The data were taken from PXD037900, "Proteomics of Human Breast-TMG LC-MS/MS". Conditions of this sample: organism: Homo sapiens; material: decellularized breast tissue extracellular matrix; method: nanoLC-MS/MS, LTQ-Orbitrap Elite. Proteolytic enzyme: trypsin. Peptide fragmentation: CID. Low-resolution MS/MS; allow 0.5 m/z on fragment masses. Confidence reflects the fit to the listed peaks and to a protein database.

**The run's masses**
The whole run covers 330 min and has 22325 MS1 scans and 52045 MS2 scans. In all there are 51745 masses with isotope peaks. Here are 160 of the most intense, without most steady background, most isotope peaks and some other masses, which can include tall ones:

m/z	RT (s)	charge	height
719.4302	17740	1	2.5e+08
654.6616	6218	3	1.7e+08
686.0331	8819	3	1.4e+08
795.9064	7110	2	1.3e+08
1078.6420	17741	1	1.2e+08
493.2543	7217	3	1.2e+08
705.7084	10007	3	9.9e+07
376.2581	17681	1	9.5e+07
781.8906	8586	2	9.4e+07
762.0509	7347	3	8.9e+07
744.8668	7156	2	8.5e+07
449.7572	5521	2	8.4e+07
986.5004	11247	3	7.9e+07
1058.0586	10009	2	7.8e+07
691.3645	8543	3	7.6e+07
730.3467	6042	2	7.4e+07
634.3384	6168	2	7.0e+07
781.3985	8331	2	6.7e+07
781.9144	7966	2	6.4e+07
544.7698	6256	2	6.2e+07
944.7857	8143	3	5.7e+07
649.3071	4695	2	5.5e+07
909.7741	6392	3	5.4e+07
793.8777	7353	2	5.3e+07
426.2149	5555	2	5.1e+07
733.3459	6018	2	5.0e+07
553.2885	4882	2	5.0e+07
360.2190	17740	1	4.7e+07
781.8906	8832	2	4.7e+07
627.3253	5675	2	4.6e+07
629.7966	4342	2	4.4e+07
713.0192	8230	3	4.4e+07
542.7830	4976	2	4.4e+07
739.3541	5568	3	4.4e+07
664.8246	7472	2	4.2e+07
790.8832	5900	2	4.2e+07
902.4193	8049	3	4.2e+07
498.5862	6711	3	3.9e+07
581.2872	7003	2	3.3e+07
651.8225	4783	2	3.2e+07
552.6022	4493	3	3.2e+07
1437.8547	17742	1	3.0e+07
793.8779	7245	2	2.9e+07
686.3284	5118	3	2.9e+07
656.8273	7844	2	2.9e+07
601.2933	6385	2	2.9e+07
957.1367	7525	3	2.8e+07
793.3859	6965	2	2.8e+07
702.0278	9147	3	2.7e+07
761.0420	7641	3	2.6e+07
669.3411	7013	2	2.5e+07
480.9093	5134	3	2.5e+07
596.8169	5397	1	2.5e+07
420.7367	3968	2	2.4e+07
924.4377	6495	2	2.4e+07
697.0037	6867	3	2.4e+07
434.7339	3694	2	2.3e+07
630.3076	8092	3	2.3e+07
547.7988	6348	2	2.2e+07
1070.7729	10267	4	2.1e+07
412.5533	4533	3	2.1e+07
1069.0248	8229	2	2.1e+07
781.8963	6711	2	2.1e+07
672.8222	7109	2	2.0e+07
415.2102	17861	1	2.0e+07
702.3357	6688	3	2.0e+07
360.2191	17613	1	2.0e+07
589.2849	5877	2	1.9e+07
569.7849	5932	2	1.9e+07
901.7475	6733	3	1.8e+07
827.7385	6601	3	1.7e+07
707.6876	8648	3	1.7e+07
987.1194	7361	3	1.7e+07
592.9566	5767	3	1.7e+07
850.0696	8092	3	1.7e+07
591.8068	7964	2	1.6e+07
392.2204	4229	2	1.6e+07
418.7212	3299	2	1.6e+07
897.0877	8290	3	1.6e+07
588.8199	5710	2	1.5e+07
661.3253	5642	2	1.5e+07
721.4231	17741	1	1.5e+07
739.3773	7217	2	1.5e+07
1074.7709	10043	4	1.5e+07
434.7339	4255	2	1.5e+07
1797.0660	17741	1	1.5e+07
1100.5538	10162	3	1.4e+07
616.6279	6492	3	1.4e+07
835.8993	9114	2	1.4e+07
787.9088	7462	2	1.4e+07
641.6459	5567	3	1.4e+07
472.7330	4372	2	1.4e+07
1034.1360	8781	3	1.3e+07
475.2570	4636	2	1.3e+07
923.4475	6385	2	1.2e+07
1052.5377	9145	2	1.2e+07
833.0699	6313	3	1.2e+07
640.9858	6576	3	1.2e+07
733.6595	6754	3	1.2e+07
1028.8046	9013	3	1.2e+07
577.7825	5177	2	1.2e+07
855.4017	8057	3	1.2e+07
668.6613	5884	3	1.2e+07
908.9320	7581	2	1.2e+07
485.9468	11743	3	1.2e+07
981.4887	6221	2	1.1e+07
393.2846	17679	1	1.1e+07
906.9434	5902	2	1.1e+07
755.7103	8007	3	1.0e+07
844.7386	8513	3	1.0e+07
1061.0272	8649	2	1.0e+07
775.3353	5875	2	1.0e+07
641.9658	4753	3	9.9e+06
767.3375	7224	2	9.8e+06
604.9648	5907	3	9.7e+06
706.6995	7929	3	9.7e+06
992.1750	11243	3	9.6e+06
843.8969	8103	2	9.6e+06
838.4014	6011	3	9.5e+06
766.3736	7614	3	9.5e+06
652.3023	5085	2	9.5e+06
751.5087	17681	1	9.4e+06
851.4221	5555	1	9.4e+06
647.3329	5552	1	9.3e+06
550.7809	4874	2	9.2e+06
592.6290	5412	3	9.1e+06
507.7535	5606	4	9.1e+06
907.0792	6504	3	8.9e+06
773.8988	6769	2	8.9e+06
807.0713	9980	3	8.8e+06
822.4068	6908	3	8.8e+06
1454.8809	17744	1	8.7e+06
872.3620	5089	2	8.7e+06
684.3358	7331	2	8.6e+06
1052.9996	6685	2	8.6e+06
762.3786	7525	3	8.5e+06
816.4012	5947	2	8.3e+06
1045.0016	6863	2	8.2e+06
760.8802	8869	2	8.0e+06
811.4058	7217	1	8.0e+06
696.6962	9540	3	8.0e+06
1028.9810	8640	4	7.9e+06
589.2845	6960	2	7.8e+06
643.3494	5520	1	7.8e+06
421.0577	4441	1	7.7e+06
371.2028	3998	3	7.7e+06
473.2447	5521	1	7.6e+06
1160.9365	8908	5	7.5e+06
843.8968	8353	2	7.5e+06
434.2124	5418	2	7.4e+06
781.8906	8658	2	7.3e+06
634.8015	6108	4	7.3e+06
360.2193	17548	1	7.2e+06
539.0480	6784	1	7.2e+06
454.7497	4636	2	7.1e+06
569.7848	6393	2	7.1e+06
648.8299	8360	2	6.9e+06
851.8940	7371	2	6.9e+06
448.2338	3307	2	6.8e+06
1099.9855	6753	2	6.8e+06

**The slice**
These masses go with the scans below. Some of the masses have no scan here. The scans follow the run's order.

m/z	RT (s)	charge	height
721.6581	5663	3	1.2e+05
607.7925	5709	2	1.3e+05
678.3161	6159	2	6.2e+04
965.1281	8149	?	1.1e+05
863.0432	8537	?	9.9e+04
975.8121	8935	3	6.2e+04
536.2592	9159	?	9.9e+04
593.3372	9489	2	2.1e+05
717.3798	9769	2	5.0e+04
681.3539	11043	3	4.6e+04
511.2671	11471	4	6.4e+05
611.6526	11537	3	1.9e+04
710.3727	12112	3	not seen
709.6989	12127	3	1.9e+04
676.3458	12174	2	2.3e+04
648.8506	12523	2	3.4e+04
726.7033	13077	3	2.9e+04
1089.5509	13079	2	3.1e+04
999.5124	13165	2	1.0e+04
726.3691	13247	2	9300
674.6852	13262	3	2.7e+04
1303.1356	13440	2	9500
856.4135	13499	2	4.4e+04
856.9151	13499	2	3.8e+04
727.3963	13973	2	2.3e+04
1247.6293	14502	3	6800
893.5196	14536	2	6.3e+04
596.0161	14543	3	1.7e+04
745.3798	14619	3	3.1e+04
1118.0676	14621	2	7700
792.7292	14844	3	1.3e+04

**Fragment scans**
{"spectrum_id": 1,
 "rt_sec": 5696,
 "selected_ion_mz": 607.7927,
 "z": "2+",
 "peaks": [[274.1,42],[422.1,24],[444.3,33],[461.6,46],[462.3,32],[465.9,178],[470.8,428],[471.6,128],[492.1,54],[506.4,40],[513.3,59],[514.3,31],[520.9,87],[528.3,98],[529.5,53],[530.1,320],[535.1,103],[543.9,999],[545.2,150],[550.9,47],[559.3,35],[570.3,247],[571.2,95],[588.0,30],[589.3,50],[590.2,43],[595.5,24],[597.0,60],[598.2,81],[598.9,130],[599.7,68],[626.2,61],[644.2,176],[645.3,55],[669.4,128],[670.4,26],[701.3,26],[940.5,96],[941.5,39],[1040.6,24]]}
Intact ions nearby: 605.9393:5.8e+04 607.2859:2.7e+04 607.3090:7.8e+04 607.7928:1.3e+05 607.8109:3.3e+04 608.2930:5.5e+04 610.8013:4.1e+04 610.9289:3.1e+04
What it could be: unassigned

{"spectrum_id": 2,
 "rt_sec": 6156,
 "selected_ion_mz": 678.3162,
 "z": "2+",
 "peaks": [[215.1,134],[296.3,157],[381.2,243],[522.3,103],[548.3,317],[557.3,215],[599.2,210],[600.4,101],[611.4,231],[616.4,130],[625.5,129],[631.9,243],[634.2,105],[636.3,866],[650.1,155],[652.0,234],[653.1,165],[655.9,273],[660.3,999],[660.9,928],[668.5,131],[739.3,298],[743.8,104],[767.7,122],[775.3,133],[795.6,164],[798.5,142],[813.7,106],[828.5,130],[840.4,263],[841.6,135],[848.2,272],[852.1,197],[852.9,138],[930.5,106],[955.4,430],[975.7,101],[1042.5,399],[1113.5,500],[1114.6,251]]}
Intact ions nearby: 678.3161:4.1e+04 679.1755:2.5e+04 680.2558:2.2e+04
What it could be:
#1 EIASDTQTEFSK - 99%
Fragment matches: 215.1 is a2, 296.3 is b3-H2O, 381.2 is y3, 548.3 is y10-H2O 2+, 557.3 is y10 2+, 599.2 is b6-H2O, 600.4 is b6-H2O iso1, 611.4 is y5, 739.3 is y6, 840.4 is y7, 841.6 is y7 iso1, 955.4 is y8, 1042.5 is y9, 1113.5 is y10, 1114.6 is y10 iso1

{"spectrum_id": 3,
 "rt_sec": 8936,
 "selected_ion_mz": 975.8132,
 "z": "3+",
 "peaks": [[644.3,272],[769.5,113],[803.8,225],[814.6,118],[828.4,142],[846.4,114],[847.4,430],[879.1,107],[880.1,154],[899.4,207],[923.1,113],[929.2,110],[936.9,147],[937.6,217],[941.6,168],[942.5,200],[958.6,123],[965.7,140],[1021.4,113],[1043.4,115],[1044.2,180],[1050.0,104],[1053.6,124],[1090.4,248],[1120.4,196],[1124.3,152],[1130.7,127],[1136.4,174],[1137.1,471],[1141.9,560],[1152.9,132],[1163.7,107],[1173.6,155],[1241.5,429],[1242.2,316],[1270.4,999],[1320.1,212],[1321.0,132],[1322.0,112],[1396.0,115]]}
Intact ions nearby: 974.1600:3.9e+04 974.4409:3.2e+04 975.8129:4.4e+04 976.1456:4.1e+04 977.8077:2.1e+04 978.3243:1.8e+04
What it could be:
#1 TGEVGPLGERGPP[+15.9949]GPP[+15.9949]GPP[+15.9949]GEQGLP[+15.9949]GLEGR - 25%
#2 another sequence or form - 75%
Fragment matches: 644.3 is y6, 803.8 is y16 2+, 814.6 is y8, 847.4 is y26 3+, 899.4 is b19 2+, 936.9 is y19 2+, 942.5 is y9, 965.7 is y20 2+, 1043.4 is y21 2+, 1053.6 is b11, 1141.9 is b24 2+, 1241.5 is y12, 1270.4 is y26 2+, 1320.1 is y27 2+

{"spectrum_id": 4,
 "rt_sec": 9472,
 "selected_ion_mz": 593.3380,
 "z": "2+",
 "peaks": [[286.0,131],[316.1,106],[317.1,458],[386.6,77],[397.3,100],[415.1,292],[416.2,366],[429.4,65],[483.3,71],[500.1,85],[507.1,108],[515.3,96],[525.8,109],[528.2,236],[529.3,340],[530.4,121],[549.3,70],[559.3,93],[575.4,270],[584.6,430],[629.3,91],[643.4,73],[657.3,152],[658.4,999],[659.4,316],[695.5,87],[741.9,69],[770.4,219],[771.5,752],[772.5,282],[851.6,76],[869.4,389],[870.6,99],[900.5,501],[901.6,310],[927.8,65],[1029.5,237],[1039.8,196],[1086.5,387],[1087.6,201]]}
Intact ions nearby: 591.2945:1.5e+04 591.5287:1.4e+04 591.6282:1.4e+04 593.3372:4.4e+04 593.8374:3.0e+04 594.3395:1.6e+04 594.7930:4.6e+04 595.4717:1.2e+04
What it could be:
#1 VGEELEIVGIK - 99%
Fragment matches: 286.0 is b3, 317.1 is y3, 415.1 is b4, 416.2 is y4, 515.3 is y9 2+, 528.2 is b5, 529.3 is y5, 530.4 is y5 iso1, 584.6 is precursor-H2O 2+, 657.3 is b6, 658.4 is y6, 659.4 is y6 iso1, 770.4 is b7, 771.5 is y7, 772.5 is y7 iso1, 851.6 is b8-H2O, 869.4 is b8, 900.5 is y8, 901.6 is y8 iso1, 1029.5 is y9, 1086.5 is y10, 1087.6 is y10 iso1

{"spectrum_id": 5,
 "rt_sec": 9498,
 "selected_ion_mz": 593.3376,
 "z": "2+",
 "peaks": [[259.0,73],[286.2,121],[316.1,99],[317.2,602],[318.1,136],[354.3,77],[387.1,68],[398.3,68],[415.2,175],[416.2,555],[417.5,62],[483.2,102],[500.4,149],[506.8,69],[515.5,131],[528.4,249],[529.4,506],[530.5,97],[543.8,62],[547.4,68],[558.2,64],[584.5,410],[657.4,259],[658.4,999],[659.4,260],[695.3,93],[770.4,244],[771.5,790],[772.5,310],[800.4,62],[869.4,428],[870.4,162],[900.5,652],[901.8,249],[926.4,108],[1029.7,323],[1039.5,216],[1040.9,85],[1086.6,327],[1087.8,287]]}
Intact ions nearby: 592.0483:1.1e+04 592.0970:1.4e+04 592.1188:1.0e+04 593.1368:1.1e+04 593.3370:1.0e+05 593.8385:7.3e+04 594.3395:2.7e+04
Same precursor as scan 4 and at about the same time. Shared peaks include that scan's y4, y5, y6, y7, y8, y9, y9 2+ and y10.
What it could be:
#1 VGEELEIVGIK - 99%
Fragment matches: 286.2 is b3, 317.2 is y3, 387.1 is a4, 398.3 is y4-H2O, 415.2 is b4, 416.2 is y4, 515.5 is y9 2+, 529.4 is y5, 530.5 is y5 iso1, 543.8 is y10 2+, 584.5 is precursor-H2O 2+, 657.4 is b6, 658.4 is y6, 659.4 is y6 iso1, 770.4 is b7, 771.5 is y7, 772.5 is y7 iso1, 869.4 is b8, 870.4 is b8 iso1, 900.5 is y8, 926.4 is b9, 1029.7 is y9, 1039.5 is b10, 1086.6 is y10

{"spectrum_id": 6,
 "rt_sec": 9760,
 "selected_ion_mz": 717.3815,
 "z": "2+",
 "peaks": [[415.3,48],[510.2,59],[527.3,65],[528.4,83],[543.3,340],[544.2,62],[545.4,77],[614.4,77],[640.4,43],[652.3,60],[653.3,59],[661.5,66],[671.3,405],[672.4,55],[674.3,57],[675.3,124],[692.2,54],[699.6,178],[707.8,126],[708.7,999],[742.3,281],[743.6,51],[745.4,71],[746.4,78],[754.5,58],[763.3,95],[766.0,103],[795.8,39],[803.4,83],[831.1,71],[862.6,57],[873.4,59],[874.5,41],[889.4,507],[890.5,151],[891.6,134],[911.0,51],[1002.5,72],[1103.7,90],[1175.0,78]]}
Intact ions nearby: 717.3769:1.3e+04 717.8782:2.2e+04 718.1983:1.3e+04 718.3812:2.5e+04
What it could be:
#1 QMATLFAGAPASLR - 99%
Fragment matches: 415.3 is b4-NH3, 527.3 is b5-H2O, 528.4 is b5-NH3, 543.3 is y5, 544.2 is y5 iso1, 545.4 is b5, 614.4 is y6, 671.3 is y7, 672.4 is y7 iso1, 674.3 is b6-H2O, 675.3 is b6-NH3, 692.2 is b6, 708.7 is precursor-H2O 2+, 742.3 is y8, 745.4 is b7-H2O, 746.4 is b7-NH3, 763.3 is b7, 803.4 is b8-NH3, 873.4 is b9-H2O, 874.5 is b9-H2O iso1, 889.4 is y9, 890.5 is y9 iso1, 1002.5 is y10, 1103.7 is y11

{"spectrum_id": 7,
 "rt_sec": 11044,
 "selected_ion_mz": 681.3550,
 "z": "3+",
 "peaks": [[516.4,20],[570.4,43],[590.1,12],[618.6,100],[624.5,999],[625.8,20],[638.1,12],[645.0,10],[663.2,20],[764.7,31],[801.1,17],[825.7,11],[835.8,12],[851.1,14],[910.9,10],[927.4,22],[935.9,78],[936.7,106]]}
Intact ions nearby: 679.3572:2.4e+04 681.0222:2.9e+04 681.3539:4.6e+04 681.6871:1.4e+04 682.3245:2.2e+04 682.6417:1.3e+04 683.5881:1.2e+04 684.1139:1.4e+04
What it could be: none found

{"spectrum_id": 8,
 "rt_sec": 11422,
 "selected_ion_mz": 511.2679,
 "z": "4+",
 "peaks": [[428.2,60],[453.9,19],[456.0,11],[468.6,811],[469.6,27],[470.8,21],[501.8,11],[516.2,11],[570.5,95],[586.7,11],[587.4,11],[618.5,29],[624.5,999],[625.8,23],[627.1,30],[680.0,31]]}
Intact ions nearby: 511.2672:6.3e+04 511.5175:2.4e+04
What it could be: unassigned

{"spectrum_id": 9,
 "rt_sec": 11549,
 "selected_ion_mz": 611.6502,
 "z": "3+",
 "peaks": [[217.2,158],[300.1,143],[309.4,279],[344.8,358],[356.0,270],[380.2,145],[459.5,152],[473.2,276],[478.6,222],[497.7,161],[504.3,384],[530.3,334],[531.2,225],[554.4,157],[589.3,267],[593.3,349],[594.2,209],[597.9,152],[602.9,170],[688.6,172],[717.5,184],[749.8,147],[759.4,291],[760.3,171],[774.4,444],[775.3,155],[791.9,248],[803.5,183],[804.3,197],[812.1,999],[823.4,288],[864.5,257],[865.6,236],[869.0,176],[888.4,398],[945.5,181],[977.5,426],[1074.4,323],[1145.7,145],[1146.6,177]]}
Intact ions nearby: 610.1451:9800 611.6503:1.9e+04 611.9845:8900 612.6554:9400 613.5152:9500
What it could be:
#1 PLVGHLAAWNYFMSVK - 90%
Fragment matches: 309.4 is b6 2+, 344.8 is b7 2+, 380.2 is b8 2+, 473.2 is b9 2+, 504.3 is b5, 530.3 is b10 2+, 593.3 is y5-H2O, 602.9 is b11-H2O 2+, 759.4 is b8, 760.3 is b8 iso1, 774.4 is y6, 775.3 is y6 iso1, 812.1 is y14 2+, 888.4 is y7, 945.5 is b9, 1074.4 is y8

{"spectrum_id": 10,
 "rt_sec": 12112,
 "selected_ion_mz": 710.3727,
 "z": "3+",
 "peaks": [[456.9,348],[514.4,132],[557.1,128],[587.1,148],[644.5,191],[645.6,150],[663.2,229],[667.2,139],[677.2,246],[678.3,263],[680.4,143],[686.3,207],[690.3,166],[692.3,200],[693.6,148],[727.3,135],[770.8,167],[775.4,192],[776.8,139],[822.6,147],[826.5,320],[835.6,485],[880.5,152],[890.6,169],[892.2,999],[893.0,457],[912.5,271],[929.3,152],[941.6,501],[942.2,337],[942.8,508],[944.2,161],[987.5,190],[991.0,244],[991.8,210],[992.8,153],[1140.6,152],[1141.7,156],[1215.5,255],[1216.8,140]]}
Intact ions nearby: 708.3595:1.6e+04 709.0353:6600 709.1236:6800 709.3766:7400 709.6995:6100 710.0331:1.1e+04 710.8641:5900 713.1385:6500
What it could be:
#1 RPDDLQYVLDHMGELVVK picked at isotope +2 - 90%
Fragment matches: 456.9 is y8 2+, 514.4 is y9 2+, 587.1 is y15 3+, 644.5 is y6, 770.8 is b13 2+, 775.4 is y7, 822.6 is y14 2+, 826.5 is b14-H2O 2+, 835.6 is b14 2+, 892.2 is b15 2+, 912.5 is y8, 941.6 is b16 2+, 987.5 is b8, 991.0 is b17 2+, 1140.6 is y10, 1215.5 is b10

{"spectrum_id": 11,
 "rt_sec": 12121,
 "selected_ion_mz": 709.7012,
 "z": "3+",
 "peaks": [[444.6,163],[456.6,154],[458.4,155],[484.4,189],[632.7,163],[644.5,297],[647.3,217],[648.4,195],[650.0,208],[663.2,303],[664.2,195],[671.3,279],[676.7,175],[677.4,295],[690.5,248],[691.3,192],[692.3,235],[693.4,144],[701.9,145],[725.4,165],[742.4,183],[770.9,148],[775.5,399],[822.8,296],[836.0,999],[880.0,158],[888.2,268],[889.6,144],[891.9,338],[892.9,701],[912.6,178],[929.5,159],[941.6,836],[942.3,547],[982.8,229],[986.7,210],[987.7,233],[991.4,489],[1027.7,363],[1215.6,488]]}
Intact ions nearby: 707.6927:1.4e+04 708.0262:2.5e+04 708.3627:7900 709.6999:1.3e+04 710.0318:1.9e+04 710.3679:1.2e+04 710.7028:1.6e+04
What it could be:
#1 RPDDLQYVLDHMGELVVK - 99%
Fragment matches: 458.4 is y4, 484.4 is b4, 644.5 is y6, 701.9 is y12 2+, 725.4 is b6, 742.4 is b12 2+, 770.9 is b13 2+, 775.5 is y7, 822.8 is y14 2+, 880.0 is y15 2+, 891.9 is b15 2+, 912.6 is y8, 941.6 is b16 2+, 987.7 is b8, 991.4 is b17 2+, 1027.7 is y9, 1215.6 is b10

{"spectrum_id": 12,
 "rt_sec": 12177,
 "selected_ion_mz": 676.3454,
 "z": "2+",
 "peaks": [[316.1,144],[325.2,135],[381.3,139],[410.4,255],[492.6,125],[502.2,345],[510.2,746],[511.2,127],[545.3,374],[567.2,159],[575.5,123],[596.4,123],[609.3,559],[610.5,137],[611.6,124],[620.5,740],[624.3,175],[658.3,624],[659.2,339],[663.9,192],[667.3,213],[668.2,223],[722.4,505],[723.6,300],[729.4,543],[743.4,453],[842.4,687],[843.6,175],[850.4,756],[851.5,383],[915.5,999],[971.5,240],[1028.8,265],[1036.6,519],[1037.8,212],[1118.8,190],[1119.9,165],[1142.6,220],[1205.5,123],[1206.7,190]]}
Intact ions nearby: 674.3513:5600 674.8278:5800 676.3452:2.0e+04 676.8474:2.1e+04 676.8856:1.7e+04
What it could be:
#1 SDLWQLVEFSK - 99%
Fragment matches: 316.1 is b3, 381.3 is y3, 502.2 is b4, 510.2 is y4, 511.2 is y4 iso1, 575.5 is y9 2+, 609.3 is y5, 610.5 is y5 iso1, 667.3 is precursor-H2O 2+, 722.4 is y6, 723.6 is y6 iso1, 743.4 is b6, 842.4 is b7, 850.4 is y7, 851.5 is y7 iso1, 971.5 is b8, 1036.6 is y8, 1205.5 is b10

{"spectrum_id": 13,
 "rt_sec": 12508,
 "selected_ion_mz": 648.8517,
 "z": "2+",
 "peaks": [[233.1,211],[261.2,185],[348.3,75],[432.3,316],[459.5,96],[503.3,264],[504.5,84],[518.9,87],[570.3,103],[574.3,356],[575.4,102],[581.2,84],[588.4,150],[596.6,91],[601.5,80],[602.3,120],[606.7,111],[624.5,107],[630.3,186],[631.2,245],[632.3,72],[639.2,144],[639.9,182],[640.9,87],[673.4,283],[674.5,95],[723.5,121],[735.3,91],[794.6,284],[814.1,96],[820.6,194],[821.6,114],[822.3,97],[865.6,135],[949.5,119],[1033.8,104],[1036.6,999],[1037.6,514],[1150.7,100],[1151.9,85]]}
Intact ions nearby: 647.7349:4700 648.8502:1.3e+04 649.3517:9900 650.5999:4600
What it could be:
#1 FISEFVAAWVK - 99%
Fragment matches: 233.1 is a2, 261.2 is b2, 348.3 is b3, 432.3 is y3, 503.3 is y4, 518.9 is y9 2+, 574.3 is y5, 575.4 is y5 iso1, 624.5 is b5, 639.9 is precursor-H2O 2+, 673.4 is y6, 674.5 is y6 iso1, 723.5 is b6, 794.6 is b7, 820.6 is y7, 821.6 is y7 iso1, 865.6 is b8, 949.5 is y8, 1036.6 is y9, 1037.6 is y9 iso1, 1150.7 is b10, 1151.9 is b10 iso1

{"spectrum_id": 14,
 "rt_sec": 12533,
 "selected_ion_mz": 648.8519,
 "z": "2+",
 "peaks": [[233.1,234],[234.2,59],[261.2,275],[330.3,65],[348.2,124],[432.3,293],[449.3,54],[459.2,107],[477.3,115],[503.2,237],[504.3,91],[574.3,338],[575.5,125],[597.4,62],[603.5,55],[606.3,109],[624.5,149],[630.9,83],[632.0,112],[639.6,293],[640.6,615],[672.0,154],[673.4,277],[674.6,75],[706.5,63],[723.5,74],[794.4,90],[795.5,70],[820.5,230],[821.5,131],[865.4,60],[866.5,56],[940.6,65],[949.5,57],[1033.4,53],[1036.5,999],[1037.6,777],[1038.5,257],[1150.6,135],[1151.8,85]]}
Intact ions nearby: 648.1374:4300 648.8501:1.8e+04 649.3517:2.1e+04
Same precursor as scan 13 and at about the same time. Recurring here: that scan's b10, y3, y4, y5, y6, y7, y8 and y9.
What it could be:
#1 FISEFVAAWVK - 99%
Fragment matches: 233.1 is a2, 261.2 is b2, 330.3 is b3-H2O, 348.2 is b3, 432.3 is y3, 449.3 is a4, 459.2 is b4-H2O, 477.3 is b4, 503.2 is y4, 504.3 is y4 iso1, 574.3 is y5, 606.3 is b5-H2O, 673.4 is y6, 674.6 is y6 iso1, 723.5 is b6, 794.4 is b7, 820.5 is y7, 821.5 is y7 iso1, 865.4 is b8, 949.5 is y8, 1033.4 is b9-H2O, 1036.5 is y9, 1037.6 is y9 iso1, 1150.6 is b10, 1151.8 is b10 iso1

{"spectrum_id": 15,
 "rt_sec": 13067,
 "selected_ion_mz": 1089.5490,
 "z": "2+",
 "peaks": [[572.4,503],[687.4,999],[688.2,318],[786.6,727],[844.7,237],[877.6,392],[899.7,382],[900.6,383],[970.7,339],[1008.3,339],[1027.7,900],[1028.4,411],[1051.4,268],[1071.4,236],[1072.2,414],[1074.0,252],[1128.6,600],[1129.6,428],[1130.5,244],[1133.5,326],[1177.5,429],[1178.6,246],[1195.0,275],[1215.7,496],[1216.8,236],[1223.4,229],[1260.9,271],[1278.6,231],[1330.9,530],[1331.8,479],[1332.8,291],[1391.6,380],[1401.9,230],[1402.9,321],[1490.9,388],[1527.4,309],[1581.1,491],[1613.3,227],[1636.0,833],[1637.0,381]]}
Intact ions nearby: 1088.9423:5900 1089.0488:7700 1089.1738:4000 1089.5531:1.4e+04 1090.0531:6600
What it could be:
#1 LNQWSFADSTGALVDQLGVR picked at isotope +1 - 99%
Fragment matches: 572.4 is y5, 687.4 is y6, 688.2 is y6 iso1, 786.6 is y7, 899.7 is y8, 970.7 is y9, 1027.7 is y10, 1128.6 is y11, 1129.6 is y11 iso1, 1215.7 is y12, 1216.8 is y12 iso1, 1278.6 is b12, 1330.9 is y13, 1331.8 is y13 iso1, 1391.6 is b13, 1401.9 is y14, 1490.9 is b14, 1636.0 is y16, 1637.0 is y16 iso1

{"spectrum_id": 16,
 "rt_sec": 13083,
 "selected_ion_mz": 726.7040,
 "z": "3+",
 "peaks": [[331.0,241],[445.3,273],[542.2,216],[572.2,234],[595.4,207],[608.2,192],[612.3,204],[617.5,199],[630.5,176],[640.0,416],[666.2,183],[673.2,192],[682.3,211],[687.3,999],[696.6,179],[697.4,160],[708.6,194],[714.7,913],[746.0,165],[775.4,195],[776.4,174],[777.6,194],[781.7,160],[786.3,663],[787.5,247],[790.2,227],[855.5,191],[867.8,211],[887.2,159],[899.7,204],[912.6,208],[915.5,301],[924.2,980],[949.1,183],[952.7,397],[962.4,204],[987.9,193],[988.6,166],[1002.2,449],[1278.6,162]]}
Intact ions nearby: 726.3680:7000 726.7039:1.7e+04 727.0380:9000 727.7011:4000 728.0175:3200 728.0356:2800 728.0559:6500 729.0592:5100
What it could be:
#1 LNQWSFADSTGALVDQLGVR picked at isotope +1 - 90%
Fragment matches: 331.0 is y3, 542.2 is b4, 572.2 is y5, 595.4 is b11-H2O 2+, 608.2 is y12 2+, 640.0 is b12 2+, 666.2 is y13 2+, 687.3 is y6, 696.6 is b13 2+, 746.0 is b14 2+, 786.3 is y7, 787.5 is y7 iso1, 867.8 is b16 2+, 899.7 is y8, 924.2 is b17 2+, 952.7 is b18 2+, 962.4 is b8, 1002.2 is b19 2+, 1278.6 is b12

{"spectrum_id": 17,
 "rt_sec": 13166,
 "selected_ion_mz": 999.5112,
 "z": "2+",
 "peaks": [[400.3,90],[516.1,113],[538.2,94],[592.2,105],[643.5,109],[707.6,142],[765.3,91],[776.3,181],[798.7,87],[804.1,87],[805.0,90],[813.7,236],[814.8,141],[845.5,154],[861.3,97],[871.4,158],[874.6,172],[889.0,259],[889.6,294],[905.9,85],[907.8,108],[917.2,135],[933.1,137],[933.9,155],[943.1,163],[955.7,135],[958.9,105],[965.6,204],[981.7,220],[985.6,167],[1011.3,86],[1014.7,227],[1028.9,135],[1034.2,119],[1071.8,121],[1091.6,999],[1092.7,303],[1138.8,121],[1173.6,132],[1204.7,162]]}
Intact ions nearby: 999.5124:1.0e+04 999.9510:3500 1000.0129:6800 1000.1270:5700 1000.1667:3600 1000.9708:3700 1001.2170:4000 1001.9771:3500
What it could be:
#1 LFIDMSSISPIETQAFAK - 90%
Fragment matches: 889.6 is y8-H2O or b8-H2O, 943.1 is y17 2+, 1091.6 is y10 or b10, 1204.7 is y11 or b11

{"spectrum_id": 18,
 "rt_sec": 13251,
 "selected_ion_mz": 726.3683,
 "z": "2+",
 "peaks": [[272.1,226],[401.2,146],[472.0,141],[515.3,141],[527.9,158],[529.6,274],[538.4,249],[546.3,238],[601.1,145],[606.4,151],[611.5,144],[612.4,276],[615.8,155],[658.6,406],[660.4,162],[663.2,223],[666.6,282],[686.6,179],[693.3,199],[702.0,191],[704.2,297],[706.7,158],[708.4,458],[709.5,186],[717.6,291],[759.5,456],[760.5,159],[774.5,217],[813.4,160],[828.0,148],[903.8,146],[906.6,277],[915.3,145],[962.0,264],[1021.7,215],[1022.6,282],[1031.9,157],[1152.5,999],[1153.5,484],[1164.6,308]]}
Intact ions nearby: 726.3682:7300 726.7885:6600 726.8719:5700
What it could be:
#1 WLMDFTEQLIR - 99%
Fragment matches: 272.1 is a2, 401.2 is y3, 529.6 is y4, 546.3 is b4, 658.6 is y5, 693.3 is b5, 717.6 is precursor-H2O 2+, 759.5 is y6, 760.5 is y6 iso1, 906.6 is y7, 1021.7 is y8, 1152.5 is y9, 1153.5 is y9 iso1, 1164.6 is b9

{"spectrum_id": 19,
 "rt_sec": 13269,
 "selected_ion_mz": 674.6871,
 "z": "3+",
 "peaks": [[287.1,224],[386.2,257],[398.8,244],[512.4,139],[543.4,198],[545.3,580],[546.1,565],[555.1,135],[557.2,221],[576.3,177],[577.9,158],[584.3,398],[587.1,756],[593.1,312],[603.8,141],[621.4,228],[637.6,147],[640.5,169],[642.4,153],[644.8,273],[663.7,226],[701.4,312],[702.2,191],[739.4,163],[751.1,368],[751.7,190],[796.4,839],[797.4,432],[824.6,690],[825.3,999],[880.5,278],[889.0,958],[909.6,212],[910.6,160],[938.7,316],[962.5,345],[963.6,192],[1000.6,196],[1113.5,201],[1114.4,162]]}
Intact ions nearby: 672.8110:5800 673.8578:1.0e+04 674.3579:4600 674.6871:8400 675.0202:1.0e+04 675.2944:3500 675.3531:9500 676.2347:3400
What it could be:
#1 DMQFVLHELLGVENHLK - 99%
Fragment matches: 398.8 is y7 2+, 557.2 is b9 2+, 576.3 is y10 2+, 593.1 is y15 3+, 621.4 is b5, 640.5 is y5, 642.4 is b11 2+, 644.8 is y11 2+, 701.4 is y12 2+, 739.4 is y6, 751.1 is y13 2+, 796.4 is y7, 797.4 is y7 iso1, 824.6 is y14 2+, 889.0 is y15 2+, 909.6 is y8, 938.7 is b16 2+, 1000.6 is b8, 1113.5 is b9, 1114.4 is b9 iso1

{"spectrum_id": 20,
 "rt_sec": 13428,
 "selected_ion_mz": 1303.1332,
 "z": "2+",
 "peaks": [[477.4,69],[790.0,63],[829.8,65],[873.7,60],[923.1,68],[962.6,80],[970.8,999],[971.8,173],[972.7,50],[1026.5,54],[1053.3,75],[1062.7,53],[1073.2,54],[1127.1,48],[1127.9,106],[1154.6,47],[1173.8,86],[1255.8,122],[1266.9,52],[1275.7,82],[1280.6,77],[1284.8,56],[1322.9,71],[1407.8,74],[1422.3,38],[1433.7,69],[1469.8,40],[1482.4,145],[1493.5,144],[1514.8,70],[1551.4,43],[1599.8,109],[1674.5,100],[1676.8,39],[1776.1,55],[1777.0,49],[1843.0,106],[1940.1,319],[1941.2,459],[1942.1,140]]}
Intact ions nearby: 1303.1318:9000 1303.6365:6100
What it could be:
#1 STYIAEPPFFEGFGMTPAVASASVK picked at isotope +1 - 85%
#2 another sequence or form - 15%
Fragment matches: 829.8 is y9, 873.7 is y17 2+, 970.8 is y19 2+, 1127.1 is y22 2+, 1322.9 is y14, 1433.7 is y15-H2O, 1469.8 is b13-NH3, 1776.1 is b16, 1777.0 is b16 iso1, 1843.0 is y18, 1940.1 is y19, 1941.2 is y19 iso1

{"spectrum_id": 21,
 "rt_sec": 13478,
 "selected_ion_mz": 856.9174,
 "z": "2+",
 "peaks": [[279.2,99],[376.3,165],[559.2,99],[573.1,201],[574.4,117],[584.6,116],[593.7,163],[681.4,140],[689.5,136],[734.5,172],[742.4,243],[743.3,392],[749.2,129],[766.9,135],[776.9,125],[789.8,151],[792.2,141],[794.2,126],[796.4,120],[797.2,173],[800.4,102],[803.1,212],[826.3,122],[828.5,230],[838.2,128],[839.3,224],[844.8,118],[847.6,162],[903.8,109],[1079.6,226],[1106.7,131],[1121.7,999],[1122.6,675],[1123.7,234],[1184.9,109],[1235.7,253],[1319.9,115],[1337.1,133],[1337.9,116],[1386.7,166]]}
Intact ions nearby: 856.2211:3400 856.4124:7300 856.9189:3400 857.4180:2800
What it could be:
#1 DIFTNPDLFELEMK picked at isotope +1 - 85%
#2 another sequence or form - 15%
Fragment matches: 376.3 is b3, 574.4 is b5-NH3, 742.4 is y12 2+, 796.4 is y6, 847.6 is precursor-H2O 2+, 1121.7 is y9, 1122.6 is y9 iso1, 1235.7 is y10

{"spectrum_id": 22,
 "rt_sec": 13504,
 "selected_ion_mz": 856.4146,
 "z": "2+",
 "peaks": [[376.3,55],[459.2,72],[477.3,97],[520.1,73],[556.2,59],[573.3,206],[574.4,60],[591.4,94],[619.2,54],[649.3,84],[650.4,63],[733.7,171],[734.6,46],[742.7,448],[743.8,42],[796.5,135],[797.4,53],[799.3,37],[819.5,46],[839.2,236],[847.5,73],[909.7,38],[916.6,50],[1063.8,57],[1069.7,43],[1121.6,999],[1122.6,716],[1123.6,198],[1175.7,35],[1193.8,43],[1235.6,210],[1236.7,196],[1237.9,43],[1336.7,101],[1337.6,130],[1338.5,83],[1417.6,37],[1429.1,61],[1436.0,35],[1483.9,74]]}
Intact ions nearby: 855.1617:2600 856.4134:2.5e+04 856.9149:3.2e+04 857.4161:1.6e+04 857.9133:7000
What it could be:
#1 DIFTNPDLFELEMK - 99%
Fragment matches: 376.3 is b3, 459.2 is b4-H2O, 477.3 is b4, 573.3 is b5-H2O, 591.4 is b5, 649.3 is y5, 733.7 is y12-H2O 2+, 742.7 is y12 2+, 796.5 is y6, 797.4 is y6 iso1, 847.5 is precursor-H2O 2+, 916.6 is b8, 1121.6 is y9, 1122.6 is y9 iso1, 1175.7 is b10-NH3, 1235.6 is y10, 1236.7 is y10 iso1, 1336.7 is y11, 1483.9 is y12

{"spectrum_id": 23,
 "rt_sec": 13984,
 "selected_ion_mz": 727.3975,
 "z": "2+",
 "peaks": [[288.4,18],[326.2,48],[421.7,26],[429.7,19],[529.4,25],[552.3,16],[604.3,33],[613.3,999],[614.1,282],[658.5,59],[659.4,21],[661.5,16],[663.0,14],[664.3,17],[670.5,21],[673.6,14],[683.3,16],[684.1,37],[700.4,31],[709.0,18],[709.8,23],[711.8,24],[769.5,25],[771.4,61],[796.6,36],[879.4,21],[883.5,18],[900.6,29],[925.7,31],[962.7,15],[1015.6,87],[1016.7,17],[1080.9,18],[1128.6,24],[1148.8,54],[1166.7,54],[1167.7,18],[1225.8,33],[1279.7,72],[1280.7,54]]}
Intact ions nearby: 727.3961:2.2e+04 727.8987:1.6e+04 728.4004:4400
What it could be:
#1 DLPLDEIEQIIR - 99%
Fragment matches: 326.2 is b3, 529.4 is y4, 613.3 is y10 2+, 658.5 is y5, 659.4 is y5 iso1, 771.4 is y6, 796.6 is b7, 900.6 is y7, 925.7 is b8, 1015.6 is y8, 1016.7 is y8 iso1, 1128.6 is y9, 1148.8 is b10-H2O, 1166.7 is b10, 1167.7 is b10 iso1, 1225.8 is y10, 1279.7 is b11, 1280.7 is b11 iso1

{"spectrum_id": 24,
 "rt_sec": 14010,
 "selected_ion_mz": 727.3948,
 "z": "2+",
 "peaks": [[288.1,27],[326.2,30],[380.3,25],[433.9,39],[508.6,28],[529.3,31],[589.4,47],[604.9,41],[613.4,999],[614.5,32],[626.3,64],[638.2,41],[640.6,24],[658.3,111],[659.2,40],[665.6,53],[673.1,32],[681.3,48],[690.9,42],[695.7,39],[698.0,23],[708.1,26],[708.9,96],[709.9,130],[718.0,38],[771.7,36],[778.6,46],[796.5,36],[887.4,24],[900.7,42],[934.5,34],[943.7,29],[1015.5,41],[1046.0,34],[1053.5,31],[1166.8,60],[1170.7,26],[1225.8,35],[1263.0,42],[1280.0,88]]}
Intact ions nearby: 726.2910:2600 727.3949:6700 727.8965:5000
Same precursor as scan 23 and at about the same time. Shared peaks include that scan's b10, b11, y4, y5, y6, y7, y10 and y10 2+.
What it could be:
#1 DLPLDEIEQIIR - 99%
Fragment matches: 326.2 is b3, 508.6 is y8 2+, 529.3 is y4, 613.4 is y10 2+, 640.6 is y5-H2O, 658.3 is y5, 659.2 is y5 iso1, 665.6 is b6-H2O, 771.7 is y6, 778.6 is b7-H2O, 796.5 is b7, 900.7 is y7, 1053.5 is b9, 1166.8 is b10, 1225.8 is y10, 1280.0 is b11

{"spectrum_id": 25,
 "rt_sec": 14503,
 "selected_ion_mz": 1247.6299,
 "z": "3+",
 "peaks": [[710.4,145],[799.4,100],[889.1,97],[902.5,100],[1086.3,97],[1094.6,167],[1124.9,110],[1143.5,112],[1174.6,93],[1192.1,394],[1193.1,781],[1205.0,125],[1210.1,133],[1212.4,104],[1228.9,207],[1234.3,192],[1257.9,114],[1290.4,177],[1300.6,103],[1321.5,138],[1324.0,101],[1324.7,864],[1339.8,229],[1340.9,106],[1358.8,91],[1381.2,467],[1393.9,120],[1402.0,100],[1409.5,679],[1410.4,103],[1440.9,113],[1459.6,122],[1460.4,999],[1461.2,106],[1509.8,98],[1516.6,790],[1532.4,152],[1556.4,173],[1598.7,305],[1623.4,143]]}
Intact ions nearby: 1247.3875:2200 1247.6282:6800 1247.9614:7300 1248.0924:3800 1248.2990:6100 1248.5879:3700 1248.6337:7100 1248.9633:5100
What it could be:
#1 TTFFNVITGLYTPDAGEFVLGGTPYQPTAVHEVAK - 90%
Fragment matches: 710.4 is b6, 1086.3 is y21 2+, 1143.5 is y22 2+, 1192.1 is y23 2+, 1257.9 is b11, 1339.8 is y12, 1340.9 is y12 iso1, 1358.8 is b12, 1409.5 is y27 2+, 1440.9 is y13, 1516.6 is y29 2+

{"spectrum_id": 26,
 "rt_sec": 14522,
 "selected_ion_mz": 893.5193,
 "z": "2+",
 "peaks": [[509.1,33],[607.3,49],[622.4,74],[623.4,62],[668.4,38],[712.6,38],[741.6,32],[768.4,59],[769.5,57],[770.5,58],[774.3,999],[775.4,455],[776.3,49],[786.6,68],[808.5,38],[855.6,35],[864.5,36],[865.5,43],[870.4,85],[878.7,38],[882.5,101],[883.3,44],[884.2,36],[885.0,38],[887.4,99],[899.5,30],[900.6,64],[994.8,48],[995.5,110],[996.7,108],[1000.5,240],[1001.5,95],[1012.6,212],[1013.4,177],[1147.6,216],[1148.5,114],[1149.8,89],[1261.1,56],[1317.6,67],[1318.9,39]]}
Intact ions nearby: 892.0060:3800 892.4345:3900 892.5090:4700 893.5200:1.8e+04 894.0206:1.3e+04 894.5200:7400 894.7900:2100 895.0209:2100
What it could be:
#1 IGLNAGLFLIPAGFINR - 90%
Fragment matches: 509.1 is b6-NH3, 768.4 is b8-H2O, 774.3 is y7, 775.4 is y7 iso1, 808.5 is y15 2+, 870.4 is y8-NH3, 882.5 is b9-NH3, 883.3 is b9-NH3 iso1, 887.4 is y8, 899.5 is b9, 995.5 is b10-NH3, 1000.5 is y9, 1001.5 is y9 iso1, 1012.6 is b10, 1147.6 is y10, 1148.5 is y10 iso1, 1317.6 is y12

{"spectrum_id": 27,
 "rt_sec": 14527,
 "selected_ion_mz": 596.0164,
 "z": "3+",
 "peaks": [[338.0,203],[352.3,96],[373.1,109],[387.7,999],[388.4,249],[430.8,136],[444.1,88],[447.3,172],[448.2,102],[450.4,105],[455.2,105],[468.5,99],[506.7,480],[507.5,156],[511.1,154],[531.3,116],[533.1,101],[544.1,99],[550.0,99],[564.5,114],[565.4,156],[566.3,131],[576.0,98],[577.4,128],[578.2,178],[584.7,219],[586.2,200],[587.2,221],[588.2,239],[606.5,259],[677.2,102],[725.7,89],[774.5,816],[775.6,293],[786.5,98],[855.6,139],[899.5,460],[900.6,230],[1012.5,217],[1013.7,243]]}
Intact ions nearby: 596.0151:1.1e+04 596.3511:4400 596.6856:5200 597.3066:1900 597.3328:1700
The same neutral mass as scan 26, at another charge and at about the same time. Shared peaks include scan 26's b9, b10 and y7.
What it could be:
#1 IGLNAGLFLIPAGFINR - 90%
Fragment matches: 387.7 is y7 2+, 450.4 is b9 2+, 506.7 is b10 2+, 531.3 is y4-H2O, 606.5 is y5, 774.5 is y7, 775.6 is y7 iso1, 786.5 is b8, 899.5 is b9, 900.6 is b9 iso1, 1012.5 is b10

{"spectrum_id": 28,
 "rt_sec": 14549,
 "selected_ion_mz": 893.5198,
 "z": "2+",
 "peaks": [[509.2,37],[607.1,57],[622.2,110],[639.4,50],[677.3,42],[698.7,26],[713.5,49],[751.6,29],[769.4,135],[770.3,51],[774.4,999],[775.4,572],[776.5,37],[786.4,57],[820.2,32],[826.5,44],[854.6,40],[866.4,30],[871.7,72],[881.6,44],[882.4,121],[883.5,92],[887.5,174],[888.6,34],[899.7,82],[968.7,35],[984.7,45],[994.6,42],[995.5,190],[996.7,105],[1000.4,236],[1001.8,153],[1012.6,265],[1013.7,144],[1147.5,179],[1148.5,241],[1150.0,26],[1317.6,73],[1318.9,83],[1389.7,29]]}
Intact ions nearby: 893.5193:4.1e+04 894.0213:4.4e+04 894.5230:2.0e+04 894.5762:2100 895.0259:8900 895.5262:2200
Same precursor as scan 26 and at about the same time. Shared peaks include that scan's b9, b10, y7, y8, y9, y10 and y12.
What it could be:
#1 IGLNAGLFLIPAGFINR - 90%
Fragment matches: 509.2 is b6-NH3, 622.2 is b7-NH3, 639.4 is b7, 677.3 is y6, 769.4 is b8-NH3, 770.3 is b8-NH3 iso1, 774.4 is y7, 775.4 is y7 iso1, 786.4 is b8, 881.6 is b9-H2O, 882.4 is b9-NH3, 887.5 is y8, 888.6 is y8 iso1, 899.7 is b9, 994.6 is b10-H2O, 995.5 is b10-NH3, 996.7 is b10-NH3 iso1, 1000.4 is y9, 1012.6 is b10, 1013.7 is b10 iso1, 1147.5 is y10, 1317.6 is y12

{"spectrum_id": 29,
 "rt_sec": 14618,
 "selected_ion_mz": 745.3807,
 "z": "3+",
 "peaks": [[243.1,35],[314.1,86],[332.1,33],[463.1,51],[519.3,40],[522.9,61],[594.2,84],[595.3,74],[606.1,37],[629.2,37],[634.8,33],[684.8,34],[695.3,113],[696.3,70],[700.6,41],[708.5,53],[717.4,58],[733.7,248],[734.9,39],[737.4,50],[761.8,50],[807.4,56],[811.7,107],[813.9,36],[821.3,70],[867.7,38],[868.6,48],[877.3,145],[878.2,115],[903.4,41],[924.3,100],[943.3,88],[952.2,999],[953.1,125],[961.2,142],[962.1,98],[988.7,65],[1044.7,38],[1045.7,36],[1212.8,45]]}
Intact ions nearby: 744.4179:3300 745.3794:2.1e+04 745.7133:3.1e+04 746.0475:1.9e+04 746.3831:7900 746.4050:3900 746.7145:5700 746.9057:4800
What it could be:
#1 AGNAPAILQVFEVGTATMMNAK - 99%
Fragment matches: 243.1 is b3, 314.1 is b4, 332.1 is y3, 463.1 is y4, 594.2 is y5, 595.3 is b7, 695.3 is y6, 877.3 is y16 2+ or b18-H2O 2+, 903.4 is y17-H2O 2+, 924.3 is y9, 943.3 is b19-H2O 2+, 952.2 is b19 2+, 961.2 is y18 2+

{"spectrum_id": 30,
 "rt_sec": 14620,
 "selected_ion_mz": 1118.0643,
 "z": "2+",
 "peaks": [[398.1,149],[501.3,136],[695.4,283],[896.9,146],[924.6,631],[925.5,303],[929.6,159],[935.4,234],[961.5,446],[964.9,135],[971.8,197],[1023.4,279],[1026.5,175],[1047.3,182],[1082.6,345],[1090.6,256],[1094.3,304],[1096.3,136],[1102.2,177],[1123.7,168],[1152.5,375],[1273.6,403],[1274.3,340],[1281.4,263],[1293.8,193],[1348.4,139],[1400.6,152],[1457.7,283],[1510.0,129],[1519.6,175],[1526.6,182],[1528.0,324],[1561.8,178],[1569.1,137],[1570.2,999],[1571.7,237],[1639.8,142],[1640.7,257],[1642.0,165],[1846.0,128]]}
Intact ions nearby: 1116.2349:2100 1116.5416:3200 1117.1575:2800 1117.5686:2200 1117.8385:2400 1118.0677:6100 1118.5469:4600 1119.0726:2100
What it could be:
#1 AGNAPAILQVFEVGTATMMNAK picked at isotope +1 - 90%
Fragment matches: 695.4 is y6, 924.6 is y9, 925.5 is y9 iso1, 935.4 is b10, 961.5 is y18 2+, 1023.4 is y10, 1082.6 is b11, 1152.5 is y11, 1281.4 is y12-H2O, 1293.8 is b13-NH3, 1526.6 is y14, 1639.8 is y15, 1640.7 is b17

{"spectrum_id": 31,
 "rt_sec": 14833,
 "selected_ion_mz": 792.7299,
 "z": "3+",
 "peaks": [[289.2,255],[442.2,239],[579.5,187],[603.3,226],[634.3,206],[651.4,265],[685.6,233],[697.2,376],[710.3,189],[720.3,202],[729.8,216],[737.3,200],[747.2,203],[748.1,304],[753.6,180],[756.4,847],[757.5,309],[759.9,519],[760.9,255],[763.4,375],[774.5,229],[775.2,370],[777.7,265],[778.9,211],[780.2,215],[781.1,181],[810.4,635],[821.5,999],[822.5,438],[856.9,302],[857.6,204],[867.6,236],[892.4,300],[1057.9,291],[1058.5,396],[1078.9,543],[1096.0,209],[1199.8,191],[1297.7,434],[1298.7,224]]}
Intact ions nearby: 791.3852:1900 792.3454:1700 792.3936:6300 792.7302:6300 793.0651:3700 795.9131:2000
What it could be:
#1 AIDDLDITPDEVWAGINYLNK picked at isotope +1 - 90%
Fragment matches: 634.3 is y5-NH3, 651.4 is y5, 756.4 is b7, 757.5 is b7 iso1, 759.9 is y13 2+, 777.7 is b14 2+, 810.4 is y14 2+, 821.5 is y7, 822.5 is y7 iso1, 857.6 is b8, 892.4 is y8, 1057.9 is b19 2+, 1096.0 is y19 2+, 1297.7 is b12, 1298.7 is b12 iso1

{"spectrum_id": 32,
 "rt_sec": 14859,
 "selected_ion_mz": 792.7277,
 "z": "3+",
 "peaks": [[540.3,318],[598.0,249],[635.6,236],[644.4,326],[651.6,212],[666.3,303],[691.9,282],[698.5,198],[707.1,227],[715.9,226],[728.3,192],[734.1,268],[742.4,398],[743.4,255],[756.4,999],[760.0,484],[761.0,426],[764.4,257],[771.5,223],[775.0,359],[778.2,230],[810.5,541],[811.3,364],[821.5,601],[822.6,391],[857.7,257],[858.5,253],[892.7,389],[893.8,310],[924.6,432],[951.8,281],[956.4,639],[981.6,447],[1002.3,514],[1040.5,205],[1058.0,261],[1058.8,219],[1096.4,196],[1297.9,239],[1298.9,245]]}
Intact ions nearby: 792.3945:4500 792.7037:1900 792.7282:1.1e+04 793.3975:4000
What it could be:
#1 AIDDLDITPDEVWAGINYLNK picked at isotope +1 - 90%
Fragment matches: 651.6 is y5, 742.4 is b13 2+, 756.4 is b7, 760.0 is y13 2+, 764.4 is y6, 778.2 is b14 2+, 810.5 is y14 2+, 821.5 is y7, 822.6 is y7 iso1, 857.7 is b8, 892.7 is y8, 924.6 is y16 2+, 1058.0 is b19 2+, 1096.4 is y19 2+, 1297.9 is b12, 1298.9 is b12 iso1

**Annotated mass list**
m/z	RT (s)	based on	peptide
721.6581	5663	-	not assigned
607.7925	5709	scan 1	not assigned
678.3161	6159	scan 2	EIASDTQTEFSK
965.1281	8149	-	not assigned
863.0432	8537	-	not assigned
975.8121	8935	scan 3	TGEVGPLGERGPP[+15.9949]GPP[+15.9949]GPP[+15.9949]GEQGLP[+15.9949]GLEGR (only a guess)
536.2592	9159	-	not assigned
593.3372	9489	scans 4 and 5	VGEELEIVGIK
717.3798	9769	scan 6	QMATLFAGAPASLR
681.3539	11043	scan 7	not assigned
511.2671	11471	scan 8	not assigned
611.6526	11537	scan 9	PLVGHLAAWNYFMSVK
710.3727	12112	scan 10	RPDDLQYVLDHMGELVVK picked at isotope +2
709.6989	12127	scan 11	RPDDLQYVLDHMGELVVK
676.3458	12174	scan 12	SDLWQLVEFSK
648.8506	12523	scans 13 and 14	FISEFVAAWVK
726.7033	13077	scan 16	LNQWSFADSTGALVDQLGVR picked at isotope +1
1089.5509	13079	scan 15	LNQWSFADSTGALVDQLGVR picked at isotope +1
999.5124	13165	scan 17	LFIDMSSISPIETQAFAK
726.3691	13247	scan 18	WLMDFTEQLIR
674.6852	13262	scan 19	DMQFVLHELLGVENHLK
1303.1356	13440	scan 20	STYIAEPPFFEGFGMTPAVASASVK picked at isotope +1
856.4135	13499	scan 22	DIFTNPDLFELEMK
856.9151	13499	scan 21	DIFTNPDLFELEMK picked at isotope +1
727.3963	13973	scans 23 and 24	DLPLDEIEQIIR
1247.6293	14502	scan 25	TTFFNVITGLYTPDAGEFVLGGTPYQPTAVHEVAK
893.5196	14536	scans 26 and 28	IGLNAGLFLIPAGFINR
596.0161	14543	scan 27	IGLNAGLFLIPAGFINR
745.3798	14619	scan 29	AGNAPAILQVFEVGTATMMNAK
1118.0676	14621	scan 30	AGNAPAILQVFEVGTATMMNAK picked at isotope +1
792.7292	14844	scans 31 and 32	AIDDLDITPDEVWAGINYLNK picked at isotope +1